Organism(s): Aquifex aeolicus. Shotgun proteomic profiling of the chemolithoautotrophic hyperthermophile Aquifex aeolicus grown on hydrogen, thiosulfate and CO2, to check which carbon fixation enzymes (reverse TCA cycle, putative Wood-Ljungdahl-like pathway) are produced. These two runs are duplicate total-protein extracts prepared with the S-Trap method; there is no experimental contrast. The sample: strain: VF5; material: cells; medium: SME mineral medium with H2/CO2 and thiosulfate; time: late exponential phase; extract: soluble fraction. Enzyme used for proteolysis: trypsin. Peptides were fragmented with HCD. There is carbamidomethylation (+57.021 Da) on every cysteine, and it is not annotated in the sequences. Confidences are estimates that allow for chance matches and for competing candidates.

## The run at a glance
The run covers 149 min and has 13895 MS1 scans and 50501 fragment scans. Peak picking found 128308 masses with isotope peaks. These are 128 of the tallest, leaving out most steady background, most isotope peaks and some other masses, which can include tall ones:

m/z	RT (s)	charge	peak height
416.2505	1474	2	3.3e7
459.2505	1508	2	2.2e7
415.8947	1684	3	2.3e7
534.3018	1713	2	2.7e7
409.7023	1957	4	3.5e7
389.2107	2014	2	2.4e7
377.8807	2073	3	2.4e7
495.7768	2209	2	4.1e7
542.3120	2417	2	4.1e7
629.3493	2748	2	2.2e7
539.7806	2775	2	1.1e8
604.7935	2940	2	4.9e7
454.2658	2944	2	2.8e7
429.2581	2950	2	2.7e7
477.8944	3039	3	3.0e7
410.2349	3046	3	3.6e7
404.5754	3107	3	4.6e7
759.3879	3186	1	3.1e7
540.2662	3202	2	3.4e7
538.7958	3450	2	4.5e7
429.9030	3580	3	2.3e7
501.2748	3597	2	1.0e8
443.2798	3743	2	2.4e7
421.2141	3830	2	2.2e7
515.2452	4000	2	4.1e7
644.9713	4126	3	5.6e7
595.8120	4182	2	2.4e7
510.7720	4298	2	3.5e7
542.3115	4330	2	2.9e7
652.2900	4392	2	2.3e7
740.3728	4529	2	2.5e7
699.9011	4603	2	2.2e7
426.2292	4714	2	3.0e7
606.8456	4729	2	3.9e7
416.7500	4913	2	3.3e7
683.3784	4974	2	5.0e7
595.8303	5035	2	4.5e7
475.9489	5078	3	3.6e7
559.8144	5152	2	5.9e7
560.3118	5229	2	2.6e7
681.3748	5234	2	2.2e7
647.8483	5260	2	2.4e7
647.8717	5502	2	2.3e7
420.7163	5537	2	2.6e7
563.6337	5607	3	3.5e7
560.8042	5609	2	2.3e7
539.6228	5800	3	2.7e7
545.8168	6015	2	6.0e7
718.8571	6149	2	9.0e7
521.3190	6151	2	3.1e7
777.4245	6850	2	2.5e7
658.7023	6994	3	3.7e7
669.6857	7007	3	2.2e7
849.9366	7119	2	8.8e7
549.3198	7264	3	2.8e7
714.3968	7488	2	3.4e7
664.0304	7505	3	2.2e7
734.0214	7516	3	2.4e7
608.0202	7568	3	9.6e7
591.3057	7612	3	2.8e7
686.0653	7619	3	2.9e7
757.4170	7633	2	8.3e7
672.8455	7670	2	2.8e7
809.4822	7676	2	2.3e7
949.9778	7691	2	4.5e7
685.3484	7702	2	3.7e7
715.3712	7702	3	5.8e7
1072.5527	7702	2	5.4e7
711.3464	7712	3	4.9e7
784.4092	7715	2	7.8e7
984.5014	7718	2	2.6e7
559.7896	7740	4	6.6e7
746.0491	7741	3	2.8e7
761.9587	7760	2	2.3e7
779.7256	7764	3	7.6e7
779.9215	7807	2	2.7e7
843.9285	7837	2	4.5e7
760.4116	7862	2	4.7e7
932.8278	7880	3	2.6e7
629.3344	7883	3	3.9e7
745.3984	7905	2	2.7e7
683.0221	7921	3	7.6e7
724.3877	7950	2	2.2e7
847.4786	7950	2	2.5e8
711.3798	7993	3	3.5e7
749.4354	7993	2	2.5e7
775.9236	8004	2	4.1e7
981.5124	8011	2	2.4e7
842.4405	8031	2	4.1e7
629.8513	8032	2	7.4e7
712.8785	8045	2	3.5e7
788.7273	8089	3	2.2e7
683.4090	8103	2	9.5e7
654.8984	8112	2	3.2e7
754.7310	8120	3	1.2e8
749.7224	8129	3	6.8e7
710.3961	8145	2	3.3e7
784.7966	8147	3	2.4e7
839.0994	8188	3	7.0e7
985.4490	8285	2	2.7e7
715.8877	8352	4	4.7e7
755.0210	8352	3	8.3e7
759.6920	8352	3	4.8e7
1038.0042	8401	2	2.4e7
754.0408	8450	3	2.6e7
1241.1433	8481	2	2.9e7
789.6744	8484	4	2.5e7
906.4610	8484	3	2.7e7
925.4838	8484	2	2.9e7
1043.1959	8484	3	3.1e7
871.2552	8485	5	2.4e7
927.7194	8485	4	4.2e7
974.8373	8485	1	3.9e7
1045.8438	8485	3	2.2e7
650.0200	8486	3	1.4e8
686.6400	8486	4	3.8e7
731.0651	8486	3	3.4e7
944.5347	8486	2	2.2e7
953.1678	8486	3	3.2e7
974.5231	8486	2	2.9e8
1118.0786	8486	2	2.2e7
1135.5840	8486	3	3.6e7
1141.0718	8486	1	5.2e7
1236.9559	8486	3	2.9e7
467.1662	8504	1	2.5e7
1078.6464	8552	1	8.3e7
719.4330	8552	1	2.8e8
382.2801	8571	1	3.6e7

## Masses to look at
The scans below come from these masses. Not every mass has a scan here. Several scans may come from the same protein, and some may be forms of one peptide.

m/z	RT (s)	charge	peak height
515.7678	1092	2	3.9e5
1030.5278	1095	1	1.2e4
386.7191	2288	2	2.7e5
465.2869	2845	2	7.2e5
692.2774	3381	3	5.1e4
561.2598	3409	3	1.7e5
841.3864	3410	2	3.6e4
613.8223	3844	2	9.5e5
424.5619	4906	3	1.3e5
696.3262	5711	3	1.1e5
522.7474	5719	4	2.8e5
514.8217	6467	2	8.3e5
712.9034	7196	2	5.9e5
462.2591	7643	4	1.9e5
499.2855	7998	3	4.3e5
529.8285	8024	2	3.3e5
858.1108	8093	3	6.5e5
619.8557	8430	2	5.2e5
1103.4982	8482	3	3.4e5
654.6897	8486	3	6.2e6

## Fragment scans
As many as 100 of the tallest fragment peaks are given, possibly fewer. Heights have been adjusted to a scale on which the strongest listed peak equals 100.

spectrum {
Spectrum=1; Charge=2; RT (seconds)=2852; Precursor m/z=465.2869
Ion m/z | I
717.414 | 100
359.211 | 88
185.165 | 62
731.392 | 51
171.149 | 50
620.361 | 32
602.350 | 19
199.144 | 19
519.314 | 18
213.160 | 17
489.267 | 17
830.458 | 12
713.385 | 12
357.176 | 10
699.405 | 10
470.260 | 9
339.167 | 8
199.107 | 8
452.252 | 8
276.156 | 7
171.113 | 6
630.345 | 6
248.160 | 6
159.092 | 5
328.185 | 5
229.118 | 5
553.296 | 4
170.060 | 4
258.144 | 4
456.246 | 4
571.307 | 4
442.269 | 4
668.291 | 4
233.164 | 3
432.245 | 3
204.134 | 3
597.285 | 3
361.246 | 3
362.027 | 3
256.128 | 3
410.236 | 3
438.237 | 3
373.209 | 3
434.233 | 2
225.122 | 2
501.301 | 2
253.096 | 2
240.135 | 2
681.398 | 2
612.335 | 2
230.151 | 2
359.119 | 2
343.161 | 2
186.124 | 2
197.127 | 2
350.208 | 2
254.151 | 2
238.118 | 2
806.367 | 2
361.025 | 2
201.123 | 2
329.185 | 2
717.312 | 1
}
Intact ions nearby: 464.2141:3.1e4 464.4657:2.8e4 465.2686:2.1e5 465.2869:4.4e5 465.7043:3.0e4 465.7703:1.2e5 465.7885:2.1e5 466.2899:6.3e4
What each peak is: y(2) (248.160) | y(3) (361.246) | y(5) (519.314) | y(6) (620.361) | y(7) (717.414) | y(7)++ (359.211) | b(2) (213.160) | y(2)-H2O (230.151) | y(5)-H2O (501.301) | y(6)-H2O (602.350) | y(7)-H2O (699.405) | y(7)-H2O++ (350.208) | a(2) (185.165) | int. PT-CO (171.113) | int. PT (199.107) | int. PTG-H2O (238.118) | int. PTG (256.128) | int. PTGT (357.176) | int. TGTI (373.209) | int. PTGTI (470.260) | int. PTGTIT (571.307)
Proposed peptide: VLPTGTITK, secure, 99%
Likely interfering peptide: VVELGGVEK/2 at m/z 465.27, with b(2) (199.144) | y(2) (276.156) | b(3) (328.185) | y(4) (432.245) | y(5) (489.267) | y(7) (731.392) | y(8) (830.458)

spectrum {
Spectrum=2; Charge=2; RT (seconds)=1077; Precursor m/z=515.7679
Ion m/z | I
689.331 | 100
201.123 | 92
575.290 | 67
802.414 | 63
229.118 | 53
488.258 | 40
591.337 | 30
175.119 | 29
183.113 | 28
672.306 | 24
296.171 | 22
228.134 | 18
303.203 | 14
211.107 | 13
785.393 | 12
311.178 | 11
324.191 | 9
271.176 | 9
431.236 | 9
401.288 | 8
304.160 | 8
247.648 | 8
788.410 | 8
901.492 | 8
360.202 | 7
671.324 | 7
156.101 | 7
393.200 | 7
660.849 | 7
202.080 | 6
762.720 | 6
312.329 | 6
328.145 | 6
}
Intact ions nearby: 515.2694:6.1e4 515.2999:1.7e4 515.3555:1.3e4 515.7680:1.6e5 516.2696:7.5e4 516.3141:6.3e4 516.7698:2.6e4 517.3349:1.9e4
What each peak is: y(1) (175.119) | y(3) (360.202) | y(4) (431.236) | y(5) (488.258) | y(6) (575.290) | y(7) (689.331) | y(8) (802.414) | y(9) (901.492) | b(2) (229.118) | y(7)-NH3 (672.306) | y(8)-NH3++ (393.200) | b(2)-H2O (211.107) | b(3)-H2O (324.191) | a(2) (201.123) | int. NS (202.080) | int. LN (228.134)
Proposed peptide: EVLNSGANAR, secure, 99%

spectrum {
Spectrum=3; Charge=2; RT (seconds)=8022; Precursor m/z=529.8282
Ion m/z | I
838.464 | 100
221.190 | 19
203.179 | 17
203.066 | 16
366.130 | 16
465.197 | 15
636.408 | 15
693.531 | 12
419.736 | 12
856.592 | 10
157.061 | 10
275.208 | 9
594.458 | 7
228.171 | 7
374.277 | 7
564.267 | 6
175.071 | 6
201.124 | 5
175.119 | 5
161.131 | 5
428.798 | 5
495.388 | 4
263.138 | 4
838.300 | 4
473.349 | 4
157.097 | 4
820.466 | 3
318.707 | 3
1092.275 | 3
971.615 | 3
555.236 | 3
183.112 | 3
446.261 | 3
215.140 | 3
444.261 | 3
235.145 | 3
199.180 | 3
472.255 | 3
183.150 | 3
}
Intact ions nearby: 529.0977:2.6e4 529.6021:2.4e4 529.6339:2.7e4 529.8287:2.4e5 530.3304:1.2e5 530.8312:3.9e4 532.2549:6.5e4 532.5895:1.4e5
What each peak is: none made
Proposed peptide: no confident match

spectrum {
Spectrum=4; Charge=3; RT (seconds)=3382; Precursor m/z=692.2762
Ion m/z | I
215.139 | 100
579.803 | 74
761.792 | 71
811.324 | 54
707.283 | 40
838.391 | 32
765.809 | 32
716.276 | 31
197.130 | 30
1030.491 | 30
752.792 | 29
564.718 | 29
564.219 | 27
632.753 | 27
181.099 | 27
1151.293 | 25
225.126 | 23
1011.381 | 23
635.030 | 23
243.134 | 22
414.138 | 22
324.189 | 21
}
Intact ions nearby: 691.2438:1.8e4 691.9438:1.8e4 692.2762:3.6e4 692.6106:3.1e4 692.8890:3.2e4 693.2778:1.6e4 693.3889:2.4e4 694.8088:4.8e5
What each peak is: none made
Proposed peptide: no confident match

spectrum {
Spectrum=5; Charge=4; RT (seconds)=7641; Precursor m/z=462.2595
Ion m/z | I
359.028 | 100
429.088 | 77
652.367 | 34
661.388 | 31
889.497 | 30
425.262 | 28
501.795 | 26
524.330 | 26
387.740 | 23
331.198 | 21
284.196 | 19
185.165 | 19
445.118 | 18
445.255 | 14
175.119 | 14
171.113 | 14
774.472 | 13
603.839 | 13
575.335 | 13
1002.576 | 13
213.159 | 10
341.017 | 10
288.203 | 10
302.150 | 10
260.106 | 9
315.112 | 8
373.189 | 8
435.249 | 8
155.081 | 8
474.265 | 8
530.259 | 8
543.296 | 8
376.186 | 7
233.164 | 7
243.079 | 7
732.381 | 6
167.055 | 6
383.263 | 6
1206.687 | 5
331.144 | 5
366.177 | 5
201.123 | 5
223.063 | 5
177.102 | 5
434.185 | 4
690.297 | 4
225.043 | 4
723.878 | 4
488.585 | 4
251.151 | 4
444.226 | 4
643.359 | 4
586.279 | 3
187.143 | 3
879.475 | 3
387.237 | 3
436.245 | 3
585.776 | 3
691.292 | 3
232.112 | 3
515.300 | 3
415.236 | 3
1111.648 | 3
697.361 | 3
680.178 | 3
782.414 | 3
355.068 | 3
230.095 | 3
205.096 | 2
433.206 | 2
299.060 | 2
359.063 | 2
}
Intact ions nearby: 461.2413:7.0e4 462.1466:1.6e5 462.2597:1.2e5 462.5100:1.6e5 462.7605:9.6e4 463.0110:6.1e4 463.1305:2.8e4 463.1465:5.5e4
What each peak is: y(1) (175.119) | y(2) (288.203) | y(3) (425.262) | y(4) (524.330) | y(5) (661.388) | y(5)++ (331.198) | y(6) (774.472) | y(6)++ (387.740) | y(7) (889.497) | y(7)++ (445.255) | y(8) (1002.576) | y(8)++ (501.795) | y(9)++ (575.335) | y(10)++ (603.839) | y(11)++ (652.367) | y(11)+++ (435.249) | y(12)++ (732.381) | y(12)+++ (488.585) | b(2) (171.113) | b(3) (284.196) | b(4) (383.263) | b(5) (543.296) | y(7)-H2O++ (436.245) | y(11)-H2O++ (643.359) | a(5) (515.300) | int. PG (155.081) | int. GF-CO (177.102) | int. IV-CO (185.165) | int. GF (205.096) | int. IV (213.159) | int. VC-CO (232.112) | int. IH (251.151) | int. VC (260.106) | int. PGF (302.150) | int. CPG (315.112) | int. DIH (366.177) | int. IVC (373.189) | int. FID (376.186) | int. PGFI (415.236) | int. GFID (433.206) | int. PGFID (530.259)
Proposed peptide: GLIVCPGFIDIHVHLR, secure, 99%

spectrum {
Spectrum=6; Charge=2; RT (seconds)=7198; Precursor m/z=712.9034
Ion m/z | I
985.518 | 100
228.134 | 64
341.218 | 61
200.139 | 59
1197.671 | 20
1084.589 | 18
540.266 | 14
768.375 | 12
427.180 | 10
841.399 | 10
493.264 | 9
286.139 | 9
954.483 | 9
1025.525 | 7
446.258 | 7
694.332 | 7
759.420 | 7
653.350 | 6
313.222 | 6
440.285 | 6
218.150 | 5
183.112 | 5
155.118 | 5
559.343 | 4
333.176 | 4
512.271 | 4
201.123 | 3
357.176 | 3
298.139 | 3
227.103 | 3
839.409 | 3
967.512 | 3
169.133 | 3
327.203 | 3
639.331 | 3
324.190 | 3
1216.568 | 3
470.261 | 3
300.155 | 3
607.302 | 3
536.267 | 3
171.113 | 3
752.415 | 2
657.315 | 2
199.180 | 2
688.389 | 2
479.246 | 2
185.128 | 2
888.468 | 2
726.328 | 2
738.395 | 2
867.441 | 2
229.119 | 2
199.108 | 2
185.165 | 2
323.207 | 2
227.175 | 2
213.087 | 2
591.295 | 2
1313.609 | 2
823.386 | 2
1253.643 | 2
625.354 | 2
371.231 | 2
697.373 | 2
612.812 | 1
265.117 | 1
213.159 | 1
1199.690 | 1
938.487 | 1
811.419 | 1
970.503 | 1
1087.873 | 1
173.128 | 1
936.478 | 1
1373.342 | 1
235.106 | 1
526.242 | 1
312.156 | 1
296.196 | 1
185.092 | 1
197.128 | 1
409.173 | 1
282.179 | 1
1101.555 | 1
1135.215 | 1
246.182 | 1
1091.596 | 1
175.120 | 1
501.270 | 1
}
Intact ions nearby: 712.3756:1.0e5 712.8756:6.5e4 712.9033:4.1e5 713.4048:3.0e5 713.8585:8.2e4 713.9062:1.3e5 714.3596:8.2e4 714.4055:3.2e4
What each peak is: y(2) (218.150) | y(3) (333.176) | y(4) (446.258) | y(5) (559.343) | y(6) (688.389) | y(7) (759.420) | y(8) (888.468) | y(9) (985.518) | y(9)++ (493.264) | y(10) (1084.589) | y(11) (1197.671) | b(2) (228.134) | b(3) (341.218) | b(4) (440.285) | y(2)-NH3 (201.123) | y(9)-H2O (967.512) | b(3)-H2O (323.207) | b(3)-NH3 (324.190) | a(2) (200.139) | a(3) (313.222) | int. VP-CO (169.133) | int. LV-CO (185.165) | int. VP (197.128) | int. PE-CO (199.108) | int. IL-CO (199.180) | int. LV (213.159) | int. PE (227.103) | int. IL (227.175) | int. ID (229.119) | int. PEA (298.139) | int. IDA (300.155) | int. PEAE (427.180) | int. PEAEI (540.266) | int. PEAEII (653.350)
Proposed peptide: NILVPEAEIIDAK, secure, 99%
Likely interfering peptide: GIDIALFSAGGSTSK/2 at m/z 712.38, with b(2) (171.113) | b(3) (286.139) | b(5) (470.261) | y(5) (479.246) | y(6) (536.267) | y(7) (607.302) | y(8) (694.332) | y(9) (841.399) | y(10) (954.483) | y(11) (1025.525)

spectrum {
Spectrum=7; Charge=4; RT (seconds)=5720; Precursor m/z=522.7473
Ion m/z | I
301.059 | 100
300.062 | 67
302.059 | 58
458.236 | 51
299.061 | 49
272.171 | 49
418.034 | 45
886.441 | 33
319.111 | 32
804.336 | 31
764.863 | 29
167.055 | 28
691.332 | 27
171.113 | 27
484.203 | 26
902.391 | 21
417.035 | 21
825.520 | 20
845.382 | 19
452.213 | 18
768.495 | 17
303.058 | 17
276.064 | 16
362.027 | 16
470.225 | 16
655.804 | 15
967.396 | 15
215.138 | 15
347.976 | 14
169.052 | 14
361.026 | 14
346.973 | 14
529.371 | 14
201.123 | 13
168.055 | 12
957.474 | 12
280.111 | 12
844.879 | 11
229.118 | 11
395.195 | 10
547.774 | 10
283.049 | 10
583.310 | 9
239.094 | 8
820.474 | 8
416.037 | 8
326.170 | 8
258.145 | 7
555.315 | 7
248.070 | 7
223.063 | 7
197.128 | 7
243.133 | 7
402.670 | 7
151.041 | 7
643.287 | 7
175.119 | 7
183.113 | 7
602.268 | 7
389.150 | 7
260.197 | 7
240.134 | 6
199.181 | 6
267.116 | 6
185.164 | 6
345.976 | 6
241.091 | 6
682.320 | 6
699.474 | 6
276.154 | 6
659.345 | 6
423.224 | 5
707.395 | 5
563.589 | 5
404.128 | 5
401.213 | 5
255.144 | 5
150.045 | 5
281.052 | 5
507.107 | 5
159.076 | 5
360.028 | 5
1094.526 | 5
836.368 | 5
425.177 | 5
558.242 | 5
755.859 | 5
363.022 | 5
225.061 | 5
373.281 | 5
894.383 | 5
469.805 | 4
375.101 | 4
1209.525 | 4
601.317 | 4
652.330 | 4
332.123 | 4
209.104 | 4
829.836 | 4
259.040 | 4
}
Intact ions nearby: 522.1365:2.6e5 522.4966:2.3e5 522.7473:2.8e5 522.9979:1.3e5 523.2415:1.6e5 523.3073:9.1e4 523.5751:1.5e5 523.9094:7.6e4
What each peak is: y(2) (276.154) | y(3) (423.224) | y(5) (652.330) | y(6)++ (395.195) | y(7) (886.441) | y(8) (957.474) | y(9) (1094.526) | y(9)++ (547.774) | y(11)++ (655.804) | y(12)++ (691.332) | y(13)++ (764.863) | y(14)++ (844.879) | y(14)+++ (563.589) | y(15)++ (902.391) | b(2) (171.113) | y(2)-H2O (258.145) | y(12)-H2O++ (682.320) | y(13)-H2O++ (755.859) | y(14)-NH3++ (836.368) | y(14)++ isotope (845.382)
Proposed peptide: GIIDCFATDHAPHQTFEK isolated at M+1, secure, 99%

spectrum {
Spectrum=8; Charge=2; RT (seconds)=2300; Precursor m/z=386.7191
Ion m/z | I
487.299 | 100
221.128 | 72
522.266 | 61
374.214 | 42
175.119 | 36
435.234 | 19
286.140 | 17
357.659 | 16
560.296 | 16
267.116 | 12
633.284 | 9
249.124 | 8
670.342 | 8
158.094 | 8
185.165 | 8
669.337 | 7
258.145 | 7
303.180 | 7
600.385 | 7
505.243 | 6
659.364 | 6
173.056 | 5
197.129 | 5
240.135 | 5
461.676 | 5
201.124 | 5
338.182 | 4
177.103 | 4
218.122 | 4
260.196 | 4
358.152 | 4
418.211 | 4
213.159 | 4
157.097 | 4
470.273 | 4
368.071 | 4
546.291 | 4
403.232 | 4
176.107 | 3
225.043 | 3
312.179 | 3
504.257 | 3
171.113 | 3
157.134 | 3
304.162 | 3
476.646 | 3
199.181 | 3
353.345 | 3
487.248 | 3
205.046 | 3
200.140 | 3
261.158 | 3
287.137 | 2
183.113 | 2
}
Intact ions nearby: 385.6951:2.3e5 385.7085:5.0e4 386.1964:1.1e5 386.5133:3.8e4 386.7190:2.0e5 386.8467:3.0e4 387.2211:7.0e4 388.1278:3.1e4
What each peak is: y(1) (175.119) | y(2) (303.180) | y(3) (374.214) | y(4) (487.299) | y(5) (600.385) | b(2) (173.056) | b(3) (286.140) | y(1)-NH3 (158.094) | y(4)-NH3 (470.273) | a(3) (258.145)
Proposed peptide: DGILAQR, secure, 99%

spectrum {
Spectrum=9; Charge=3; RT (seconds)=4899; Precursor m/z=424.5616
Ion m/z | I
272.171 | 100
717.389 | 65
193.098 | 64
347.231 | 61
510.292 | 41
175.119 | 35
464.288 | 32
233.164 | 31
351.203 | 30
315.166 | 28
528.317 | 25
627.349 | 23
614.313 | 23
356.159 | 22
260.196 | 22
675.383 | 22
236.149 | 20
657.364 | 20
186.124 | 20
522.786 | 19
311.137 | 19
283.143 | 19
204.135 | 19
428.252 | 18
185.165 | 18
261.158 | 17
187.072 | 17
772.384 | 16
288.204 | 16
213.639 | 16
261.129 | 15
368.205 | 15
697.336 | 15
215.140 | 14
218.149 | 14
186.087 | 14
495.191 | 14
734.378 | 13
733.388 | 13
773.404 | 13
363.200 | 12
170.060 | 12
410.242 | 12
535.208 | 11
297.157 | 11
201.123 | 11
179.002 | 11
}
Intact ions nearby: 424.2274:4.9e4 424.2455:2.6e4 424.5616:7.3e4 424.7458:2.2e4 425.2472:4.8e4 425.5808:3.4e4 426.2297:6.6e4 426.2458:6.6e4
What each peak is: y(2) (260.196) | y(3) (347.231) | y(4) (510.292) | y(5) (657.364) | y(6) (772.384) | b(2) (186.124) | b(3) (315.166) | b(4) (428.252) | b(6) (614.313) | b(3)-H2O (297.157) | b(4)-H2O (410.242)
Proposed peptide: GKEIADFYSLK isolated at M+1, secure, 99%

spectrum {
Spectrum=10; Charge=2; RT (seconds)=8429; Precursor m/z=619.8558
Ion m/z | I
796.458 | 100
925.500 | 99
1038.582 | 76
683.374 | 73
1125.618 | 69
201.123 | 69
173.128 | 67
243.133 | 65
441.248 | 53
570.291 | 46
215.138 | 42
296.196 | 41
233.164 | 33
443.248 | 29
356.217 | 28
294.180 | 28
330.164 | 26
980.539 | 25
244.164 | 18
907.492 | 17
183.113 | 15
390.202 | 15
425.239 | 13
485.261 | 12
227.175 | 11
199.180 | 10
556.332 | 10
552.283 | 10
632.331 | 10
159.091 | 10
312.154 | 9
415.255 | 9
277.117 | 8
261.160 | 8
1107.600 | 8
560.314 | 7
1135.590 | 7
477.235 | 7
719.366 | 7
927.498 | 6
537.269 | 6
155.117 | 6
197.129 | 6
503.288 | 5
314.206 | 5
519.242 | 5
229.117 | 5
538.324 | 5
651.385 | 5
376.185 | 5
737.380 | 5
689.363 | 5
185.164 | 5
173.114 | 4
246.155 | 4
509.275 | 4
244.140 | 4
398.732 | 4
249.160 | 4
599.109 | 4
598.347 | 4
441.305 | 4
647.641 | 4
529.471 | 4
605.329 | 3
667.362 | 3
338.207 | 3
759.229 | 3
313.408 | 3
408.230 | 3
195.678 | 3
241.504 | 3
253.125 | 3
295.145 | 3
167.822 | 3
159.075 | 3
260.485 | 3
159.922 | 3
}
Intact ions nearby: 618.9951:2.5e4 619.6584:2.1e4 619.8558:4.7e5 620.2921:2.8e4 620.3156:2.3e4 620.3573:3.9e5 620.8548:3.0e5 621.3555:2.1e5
What each peak is: y(2) (294.180) | y(3) (441.248) | y(4) (570.291) | y(5) (683.374) | y(6) (796.458) | y(6)++ (398.732) | y(7) (925.500) | y(8) (1038.582) | y(9) (1125.618) | b(2) (201.123) | b(3) (314.206) | b(4) (443.248) | b(5) (556.332) | y(4)-H2O (552.283) | y(7)-H2O (907.492) | y(9)-H2O (1107.600) | b(2)-H2O (183.113) | b(3)-H2O (296.196) | b(4)-H2O (425.239) | b(5)-H2O (538.324) | a(2) (173.128) | a(4) (415.255) | int. II-CO (199.180) | int. LE-CO (215.138) | int. II (227.175) | int. LE (243.133) | int. EF (277.117) | int. FF (295.145) | int. SLE-H2O (312.154) | int. SLE (330.164) | int. LEI-H2O (338.207) | int. LEI (356.217) | int. IEF (390.202) | int. EIIE (485.261) | int. IIEF (503.288) | int. IEFF (537.269)
Proposed peptide: LSLEIIEFFK, secure, 99%
Likely interfering peptide: FLDTLFFLPK/2 at m/z 620.85, with y(2) (244.164) | b(2) (261.160) | b(3) (376.185) | b(4) (477.235) | y(5) (651.385) | b(6) (737.380) | y(8) (980.539)

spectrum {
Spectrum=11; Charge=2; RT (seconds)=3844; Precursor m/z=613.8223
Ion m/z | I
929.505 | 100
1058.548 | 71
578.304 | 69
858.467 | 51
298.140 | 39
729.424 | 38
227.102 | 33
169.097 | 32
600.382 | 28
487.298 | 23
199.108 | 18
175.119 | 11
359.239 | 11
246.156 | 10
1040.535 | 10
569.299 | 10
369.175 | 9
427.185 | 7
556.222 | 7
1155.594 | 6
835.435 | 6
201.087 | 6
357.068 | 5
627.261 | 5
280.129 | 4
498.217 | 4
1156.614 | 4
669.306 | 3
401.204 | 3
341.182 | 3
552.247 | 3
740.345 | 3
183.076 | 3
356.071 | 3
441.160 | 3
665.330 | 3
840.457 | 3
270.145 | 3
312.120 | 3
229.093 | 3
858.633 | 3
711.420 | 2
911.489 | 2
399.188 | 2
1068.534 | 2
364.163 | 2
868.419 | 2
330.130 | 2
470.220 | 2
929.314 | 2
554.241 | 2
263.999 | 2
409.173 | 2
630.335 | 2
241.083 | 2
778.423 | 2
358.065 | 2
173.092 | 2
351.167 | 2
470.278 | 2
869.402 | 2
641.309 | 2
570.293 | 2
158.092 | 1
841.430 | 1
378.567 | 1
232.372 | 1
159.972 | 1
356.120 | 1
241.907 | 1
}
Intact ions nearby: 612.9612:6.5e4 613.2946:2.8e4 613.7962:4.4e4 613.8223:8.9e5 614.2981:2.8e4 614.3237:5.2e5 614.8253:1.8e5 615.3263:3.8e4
What each peak is: y(1) (175.119) | y(2) (246.156) | y(3) (359.239) | y(4) (487.298) | y(5) (600.382) | y(6) (729.424) | y(7) (858.467) | y(8) (929.505) | y(9) (1058.548) | y(10) (1155.594) | y(10)++ (578.304) | b(2) (169.097) | b(3) (298.140) | b(4) (369.175) | b(5) (498.217) | b(6) (627.261) | b(7) (740.345) | y(1)-NH3 (158.092) | y(6)-H2O (711.420) | y(7)-H2O (840.457) | y(8)-H2O (911.489) | y(9)-H2O (1040.535) | y(10)-H2O++ (569.299) | b(3)-H2O (280.129) | b(4)-H2O (351.167) | a(3) (270.145) | a(4) (341.182) | a(5) (470.220) | int. EA-CO (173.092) | int. EA-H2O (183.076) | int. PE-CO (199.108) | int. EA (201.087) | int. PE (227.102) | int. EAE-H2O (312.120) | int. EAE (330.130) | int. PEAE (427.185) | int. PEAEE (556.222) | int. PEAEEI (669.306)
Proposed peptide: APEAEEIQIAR, secure, 99%

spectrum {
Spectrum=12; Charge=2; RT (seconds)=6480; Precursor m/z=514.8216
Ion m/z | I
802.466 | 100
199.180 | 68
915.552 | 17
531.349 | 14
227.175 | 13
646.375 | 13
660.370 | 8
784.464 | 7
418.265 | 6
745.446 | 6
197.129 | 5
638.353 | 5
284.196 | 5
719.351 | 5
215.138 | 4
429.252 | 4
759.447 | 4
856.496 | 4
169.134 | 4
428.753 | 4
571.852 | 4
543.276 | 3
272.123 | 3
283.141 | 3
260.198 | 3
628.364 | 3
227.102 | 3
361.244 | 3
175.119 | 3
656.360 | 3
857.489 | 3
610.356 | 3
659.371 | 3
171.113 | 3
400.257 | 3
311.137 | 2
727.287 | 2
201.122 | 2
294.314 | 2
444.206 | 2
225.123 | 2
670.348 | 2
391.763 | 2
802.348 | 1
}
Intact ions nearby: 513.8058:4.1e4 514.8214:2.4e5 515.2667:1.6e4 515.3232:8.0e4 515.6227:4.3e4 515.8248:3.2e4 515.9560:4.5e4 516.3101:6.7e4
What each peak is: y(2) (260.198) | y(3) (361.244) | y(4) (418.265) | y(5) (531.349) | y(6) (646.375) | y(7) (745.446) | y(8) (802.466) | y(9) (915.552) | b(2) (227.175) | b(3) (284.196) | y(4)-H2O (400.257) | y(6)-H2O (628.364) | a(2) (199.180) | int. IG (171.113) | int. TL-H2O (197.129) | int. TL (215.138) | int. GVD (272.123)
Proposed peptide: IIGVDLGTLK, secure, 99%

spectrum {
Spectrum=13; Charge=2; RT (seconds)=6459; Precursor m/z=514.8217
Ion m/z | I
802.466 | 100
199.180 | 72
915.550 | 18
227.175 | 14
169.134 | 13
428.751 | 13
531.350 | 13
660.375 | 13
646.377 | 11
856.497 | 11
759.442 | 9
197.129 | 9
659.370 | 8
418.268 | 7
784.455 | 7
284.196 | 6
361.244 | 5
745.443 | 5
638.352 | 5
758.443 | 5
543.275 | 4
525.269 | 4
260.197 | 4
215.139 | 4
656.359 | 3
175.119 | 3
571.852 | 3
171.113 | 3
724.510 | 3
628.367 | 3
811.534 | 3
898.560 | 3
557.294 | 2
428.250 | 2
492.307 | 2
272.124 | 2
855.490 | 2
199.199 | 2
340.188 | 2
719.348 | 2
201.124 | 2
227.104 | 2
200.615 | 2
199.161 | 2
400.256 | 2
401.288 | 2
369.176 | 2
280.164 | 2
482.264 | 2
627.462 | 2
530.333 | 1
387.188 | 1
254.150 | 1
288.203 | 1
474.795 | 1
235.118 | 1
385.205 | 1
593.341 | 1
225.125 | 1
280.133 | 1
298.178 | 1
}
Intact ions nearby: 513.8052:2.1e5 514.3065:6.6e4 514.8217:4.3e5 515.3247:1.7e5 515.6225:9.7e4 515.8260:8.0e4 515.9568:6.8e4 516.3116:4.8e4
Same precursor as scan 12 and at about the same time. The peaks in common include that scan's y(2), y(3), y(4), y(5), y(6), y(7), y(8) and y(9).
What each peak is: y(2) (260.197) | y(3) (361.244) | y(4) (418.268) | y(5) (531.350) | y(6) (646.377) | y(7) (745.443) | y(8) (802.466) | y(9) (915.550) | b(2) (227.175) | b(3) (284.196) | y(4)-H2O (400.256) | y(6)-H2O (628.367) | y(8)-H2O (784.455) | a(2) (199.180) | int. TL-H2O (197.129) | int. TL (215.139) | int. GVD (272.124) | int. IGVD (385.205) | int. DLGT (387.188)
Proposed peptide: IIGVDLGTLK, secure, 99%
Likely interfering peptide: GLPVEEILR/2 at m/z 513.30, with b(2) (171.113) | y(1) (175.119) | y(2) (288.203) | y(3) (401.288) | y(4) (530.333) | y(5) (659.370) | y(6) (758.443) | y(7) (855.490)

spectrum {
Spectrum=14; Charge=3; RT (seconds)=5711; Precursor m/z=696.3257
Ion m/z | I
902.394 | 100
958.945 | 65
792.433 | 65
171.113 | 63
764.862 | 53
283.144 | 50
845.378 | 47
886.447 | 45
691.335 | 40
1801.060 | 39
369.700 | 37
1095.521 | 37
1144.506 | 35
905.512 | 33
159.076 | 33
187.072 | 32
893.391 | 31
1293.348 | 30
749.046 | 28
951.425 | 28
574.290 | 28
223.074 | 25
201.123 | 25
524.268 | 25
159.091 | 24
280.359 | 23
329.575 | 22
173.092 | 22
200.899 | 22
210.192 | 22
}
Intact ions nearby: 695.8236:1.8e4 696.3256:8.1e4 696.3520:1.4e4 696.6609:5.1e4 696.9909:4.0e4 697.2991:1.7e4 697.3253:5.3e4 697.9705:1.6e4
What each peak is: y(4) (524.268) | y(7) (886.447) | y(12)++ (691.335) | y(13)++ (764.862) | y(15)++ (902.394) | y(16)++ (958.945) | b(2) (171.113) | y(15)-H2O++ (893.391)
Proposed peptide: GIIDCFATDHAPHQTFEK, probable, 90%

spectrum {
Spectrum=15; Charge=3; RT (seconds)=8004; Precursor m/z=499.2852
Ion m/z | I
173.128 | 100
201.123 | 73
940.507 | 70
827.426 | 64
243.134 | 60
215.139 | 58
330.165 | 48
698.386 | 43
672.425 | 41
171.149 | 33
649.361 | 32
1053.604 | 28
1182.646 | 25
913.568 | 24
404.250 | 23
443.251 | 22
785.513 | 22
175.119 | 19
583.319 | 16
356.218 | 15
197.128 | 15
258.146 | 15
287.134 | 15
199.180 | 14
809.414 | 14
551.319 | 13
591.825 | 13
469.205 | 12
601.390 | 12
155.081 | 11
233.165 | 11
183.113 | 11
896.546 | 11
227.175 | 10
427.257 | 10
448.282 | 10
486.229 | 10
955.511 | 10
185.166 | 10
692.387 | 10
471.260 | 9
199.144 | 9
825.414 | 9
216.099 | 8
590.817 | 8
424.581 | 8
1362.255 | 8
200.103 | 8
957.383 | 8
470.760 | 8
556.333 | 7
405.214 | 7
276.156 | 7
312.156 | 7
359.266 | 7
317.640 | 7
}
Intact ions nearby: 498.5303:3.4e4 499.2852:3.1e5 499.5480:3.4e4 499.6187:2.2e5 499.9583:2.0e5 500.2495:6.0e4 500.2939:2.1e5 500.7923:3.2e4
Compared with scan 10, the neutral mass is about 257.14 Da heavier. The peaks in common include scan 10's b(2), b(4) and b(5). Moved by the same mass: scan 10's y(2) to 551.319 (y(4) here), y(3) to 698.386 (y(5) here), y(4) to 827.426 (y(6) here), y(5) to 940.507 (y(7) here), y(6) to 1053.604 (y(8) here).
What each peak is: y(2) (276.156) | y(3) (404.250) | y(4) (551.319) | y(5) (698.386) | y(6) (827.426) | y(7) (940.507) | y(7)++ (470.760) | y(8) (1053.604) | y(9) (1182.646) | y(9)++ (591.825) | b(2) (201.123) | b(4) (443.251) | b(5) (556.333) | y(2)-H2O (258.146) | y(6)-H2O (809.414) | y(6)-H2O++ (405.214) | y(9)-NH3++ (583.319) | b(2)-H2O (183.113) | a(2) (173.128) | int. II-CO (199.180) | int. LE-CO (215.139) | int. II (227.175) | int. LE (243.134) | int. SLE-H2O (312.156) | int. SLE (330.165) | int. LEI (356.218)
Proposed peptide: LSLEIIEFFKEK, secure, 99%
Likely interfering peptide: GAATNAVQIAELLVK/3 at m/z 499.96, with b(3) (200.103) | y(3) (359.266) | b(6) (486.229) | y(5) (601.390) | y(6) (672.425) | y(7) (785.513) | y(8) (913.568)

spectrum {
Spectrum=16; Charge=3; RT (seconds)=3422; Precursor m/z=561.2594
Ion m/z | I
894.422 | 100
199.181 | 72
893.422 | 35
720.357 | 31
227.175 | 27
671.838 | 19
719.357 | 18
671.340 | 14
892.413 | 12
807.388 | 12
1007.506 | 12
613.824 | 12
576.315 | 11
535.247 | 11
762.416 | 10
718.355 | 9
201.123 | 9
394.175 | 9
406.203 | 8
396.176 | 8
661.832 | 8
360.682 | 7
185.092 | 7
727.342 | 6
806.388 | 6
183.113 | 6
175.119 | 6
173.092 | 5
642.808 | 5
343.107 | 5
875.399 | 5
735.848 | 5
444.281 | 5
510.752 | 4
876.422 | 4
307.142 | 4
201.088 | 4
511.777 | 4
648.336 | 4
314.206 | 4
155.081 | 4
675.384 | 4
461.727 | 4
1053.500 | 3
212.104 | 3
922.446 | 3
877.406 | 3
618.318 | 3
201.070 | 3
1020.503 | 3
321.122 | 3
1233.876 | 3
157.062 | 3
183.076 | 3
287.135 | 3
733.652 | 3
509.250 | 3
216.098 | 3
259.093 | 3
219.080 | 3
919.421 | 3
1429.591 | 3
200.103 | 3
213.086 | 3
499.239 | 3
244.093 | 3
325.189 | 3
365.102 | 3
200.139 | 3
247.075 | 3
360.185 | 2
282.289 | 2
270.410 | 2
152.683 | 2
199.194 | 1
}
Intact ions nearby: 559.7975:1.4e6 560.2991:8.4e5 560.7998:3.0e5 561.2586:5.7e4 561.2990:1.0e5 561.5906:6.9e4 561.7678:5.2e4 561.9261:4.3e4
What each peak is: y(1) (175.119) | y(4) (406.203) | y(5) (535.247) | y(6) (648.336) | y(8) (892.413) | y(9) (1020.503) | y(9)++ (510.752) | y(11)++ (642.808) | b(2) (213.086) | b(8) (919.421) | a(2) (185.092)
Proposed peptide: DPGQTYKEDIESGSR, probable, 90%

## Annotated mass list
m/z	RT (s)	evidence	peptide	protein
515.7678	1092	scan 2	EVLNSGANAR	pyrC
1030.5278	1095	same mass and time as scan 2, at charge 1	EVLNSGANAR	pyrC
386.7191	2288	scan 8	DGILAQR	pyrC
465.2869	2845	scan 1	VLPTGTITK	pyrC
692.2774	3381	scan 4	not assigned	-
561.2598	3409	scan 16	DPGQTYKEDIESGSR	pyrC
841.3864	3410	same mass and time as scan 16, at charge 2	DPGQTYKEDIESGSR	pyrC
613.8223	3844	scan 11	APEAEEIQIAR	pyrC
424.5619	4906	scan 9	GKEIADFYSLK isolated at M+1	pyrC
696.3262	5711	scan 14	GIIDCFATDHAPHQTFEK	pyrC
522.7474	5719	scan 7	GIIDCFATDHAPHQTFEK isolated at M+1	pyrC
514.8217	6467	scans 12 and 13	IIGVDLGTLK	pyrC
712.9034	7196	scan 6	NILVPEAEIIDAK	pyrC
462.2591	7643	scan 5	GLIVCPGFIDIHVHLR	pyrC
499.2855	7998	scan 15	LSLEIIEFFKEK	pyrC
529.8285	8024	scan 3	not assigned	-
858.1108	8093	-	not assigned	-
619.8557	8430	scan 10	LSLEIIEFFK	pyrC
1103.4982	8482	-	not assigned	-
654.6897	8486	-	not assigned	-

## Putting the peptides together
- Scans 1, 2, 5, 6, 7, 8, 9, 10, 11, 12, 13, 14, 15 and 16: 12 peptides of Dihydroorotase (pyrC, O66990). These scans cover residues 37-80, 121-129, 133-143, 206-223, 237-248, 267-276, 297-314 and 359-368 of its 422 residues.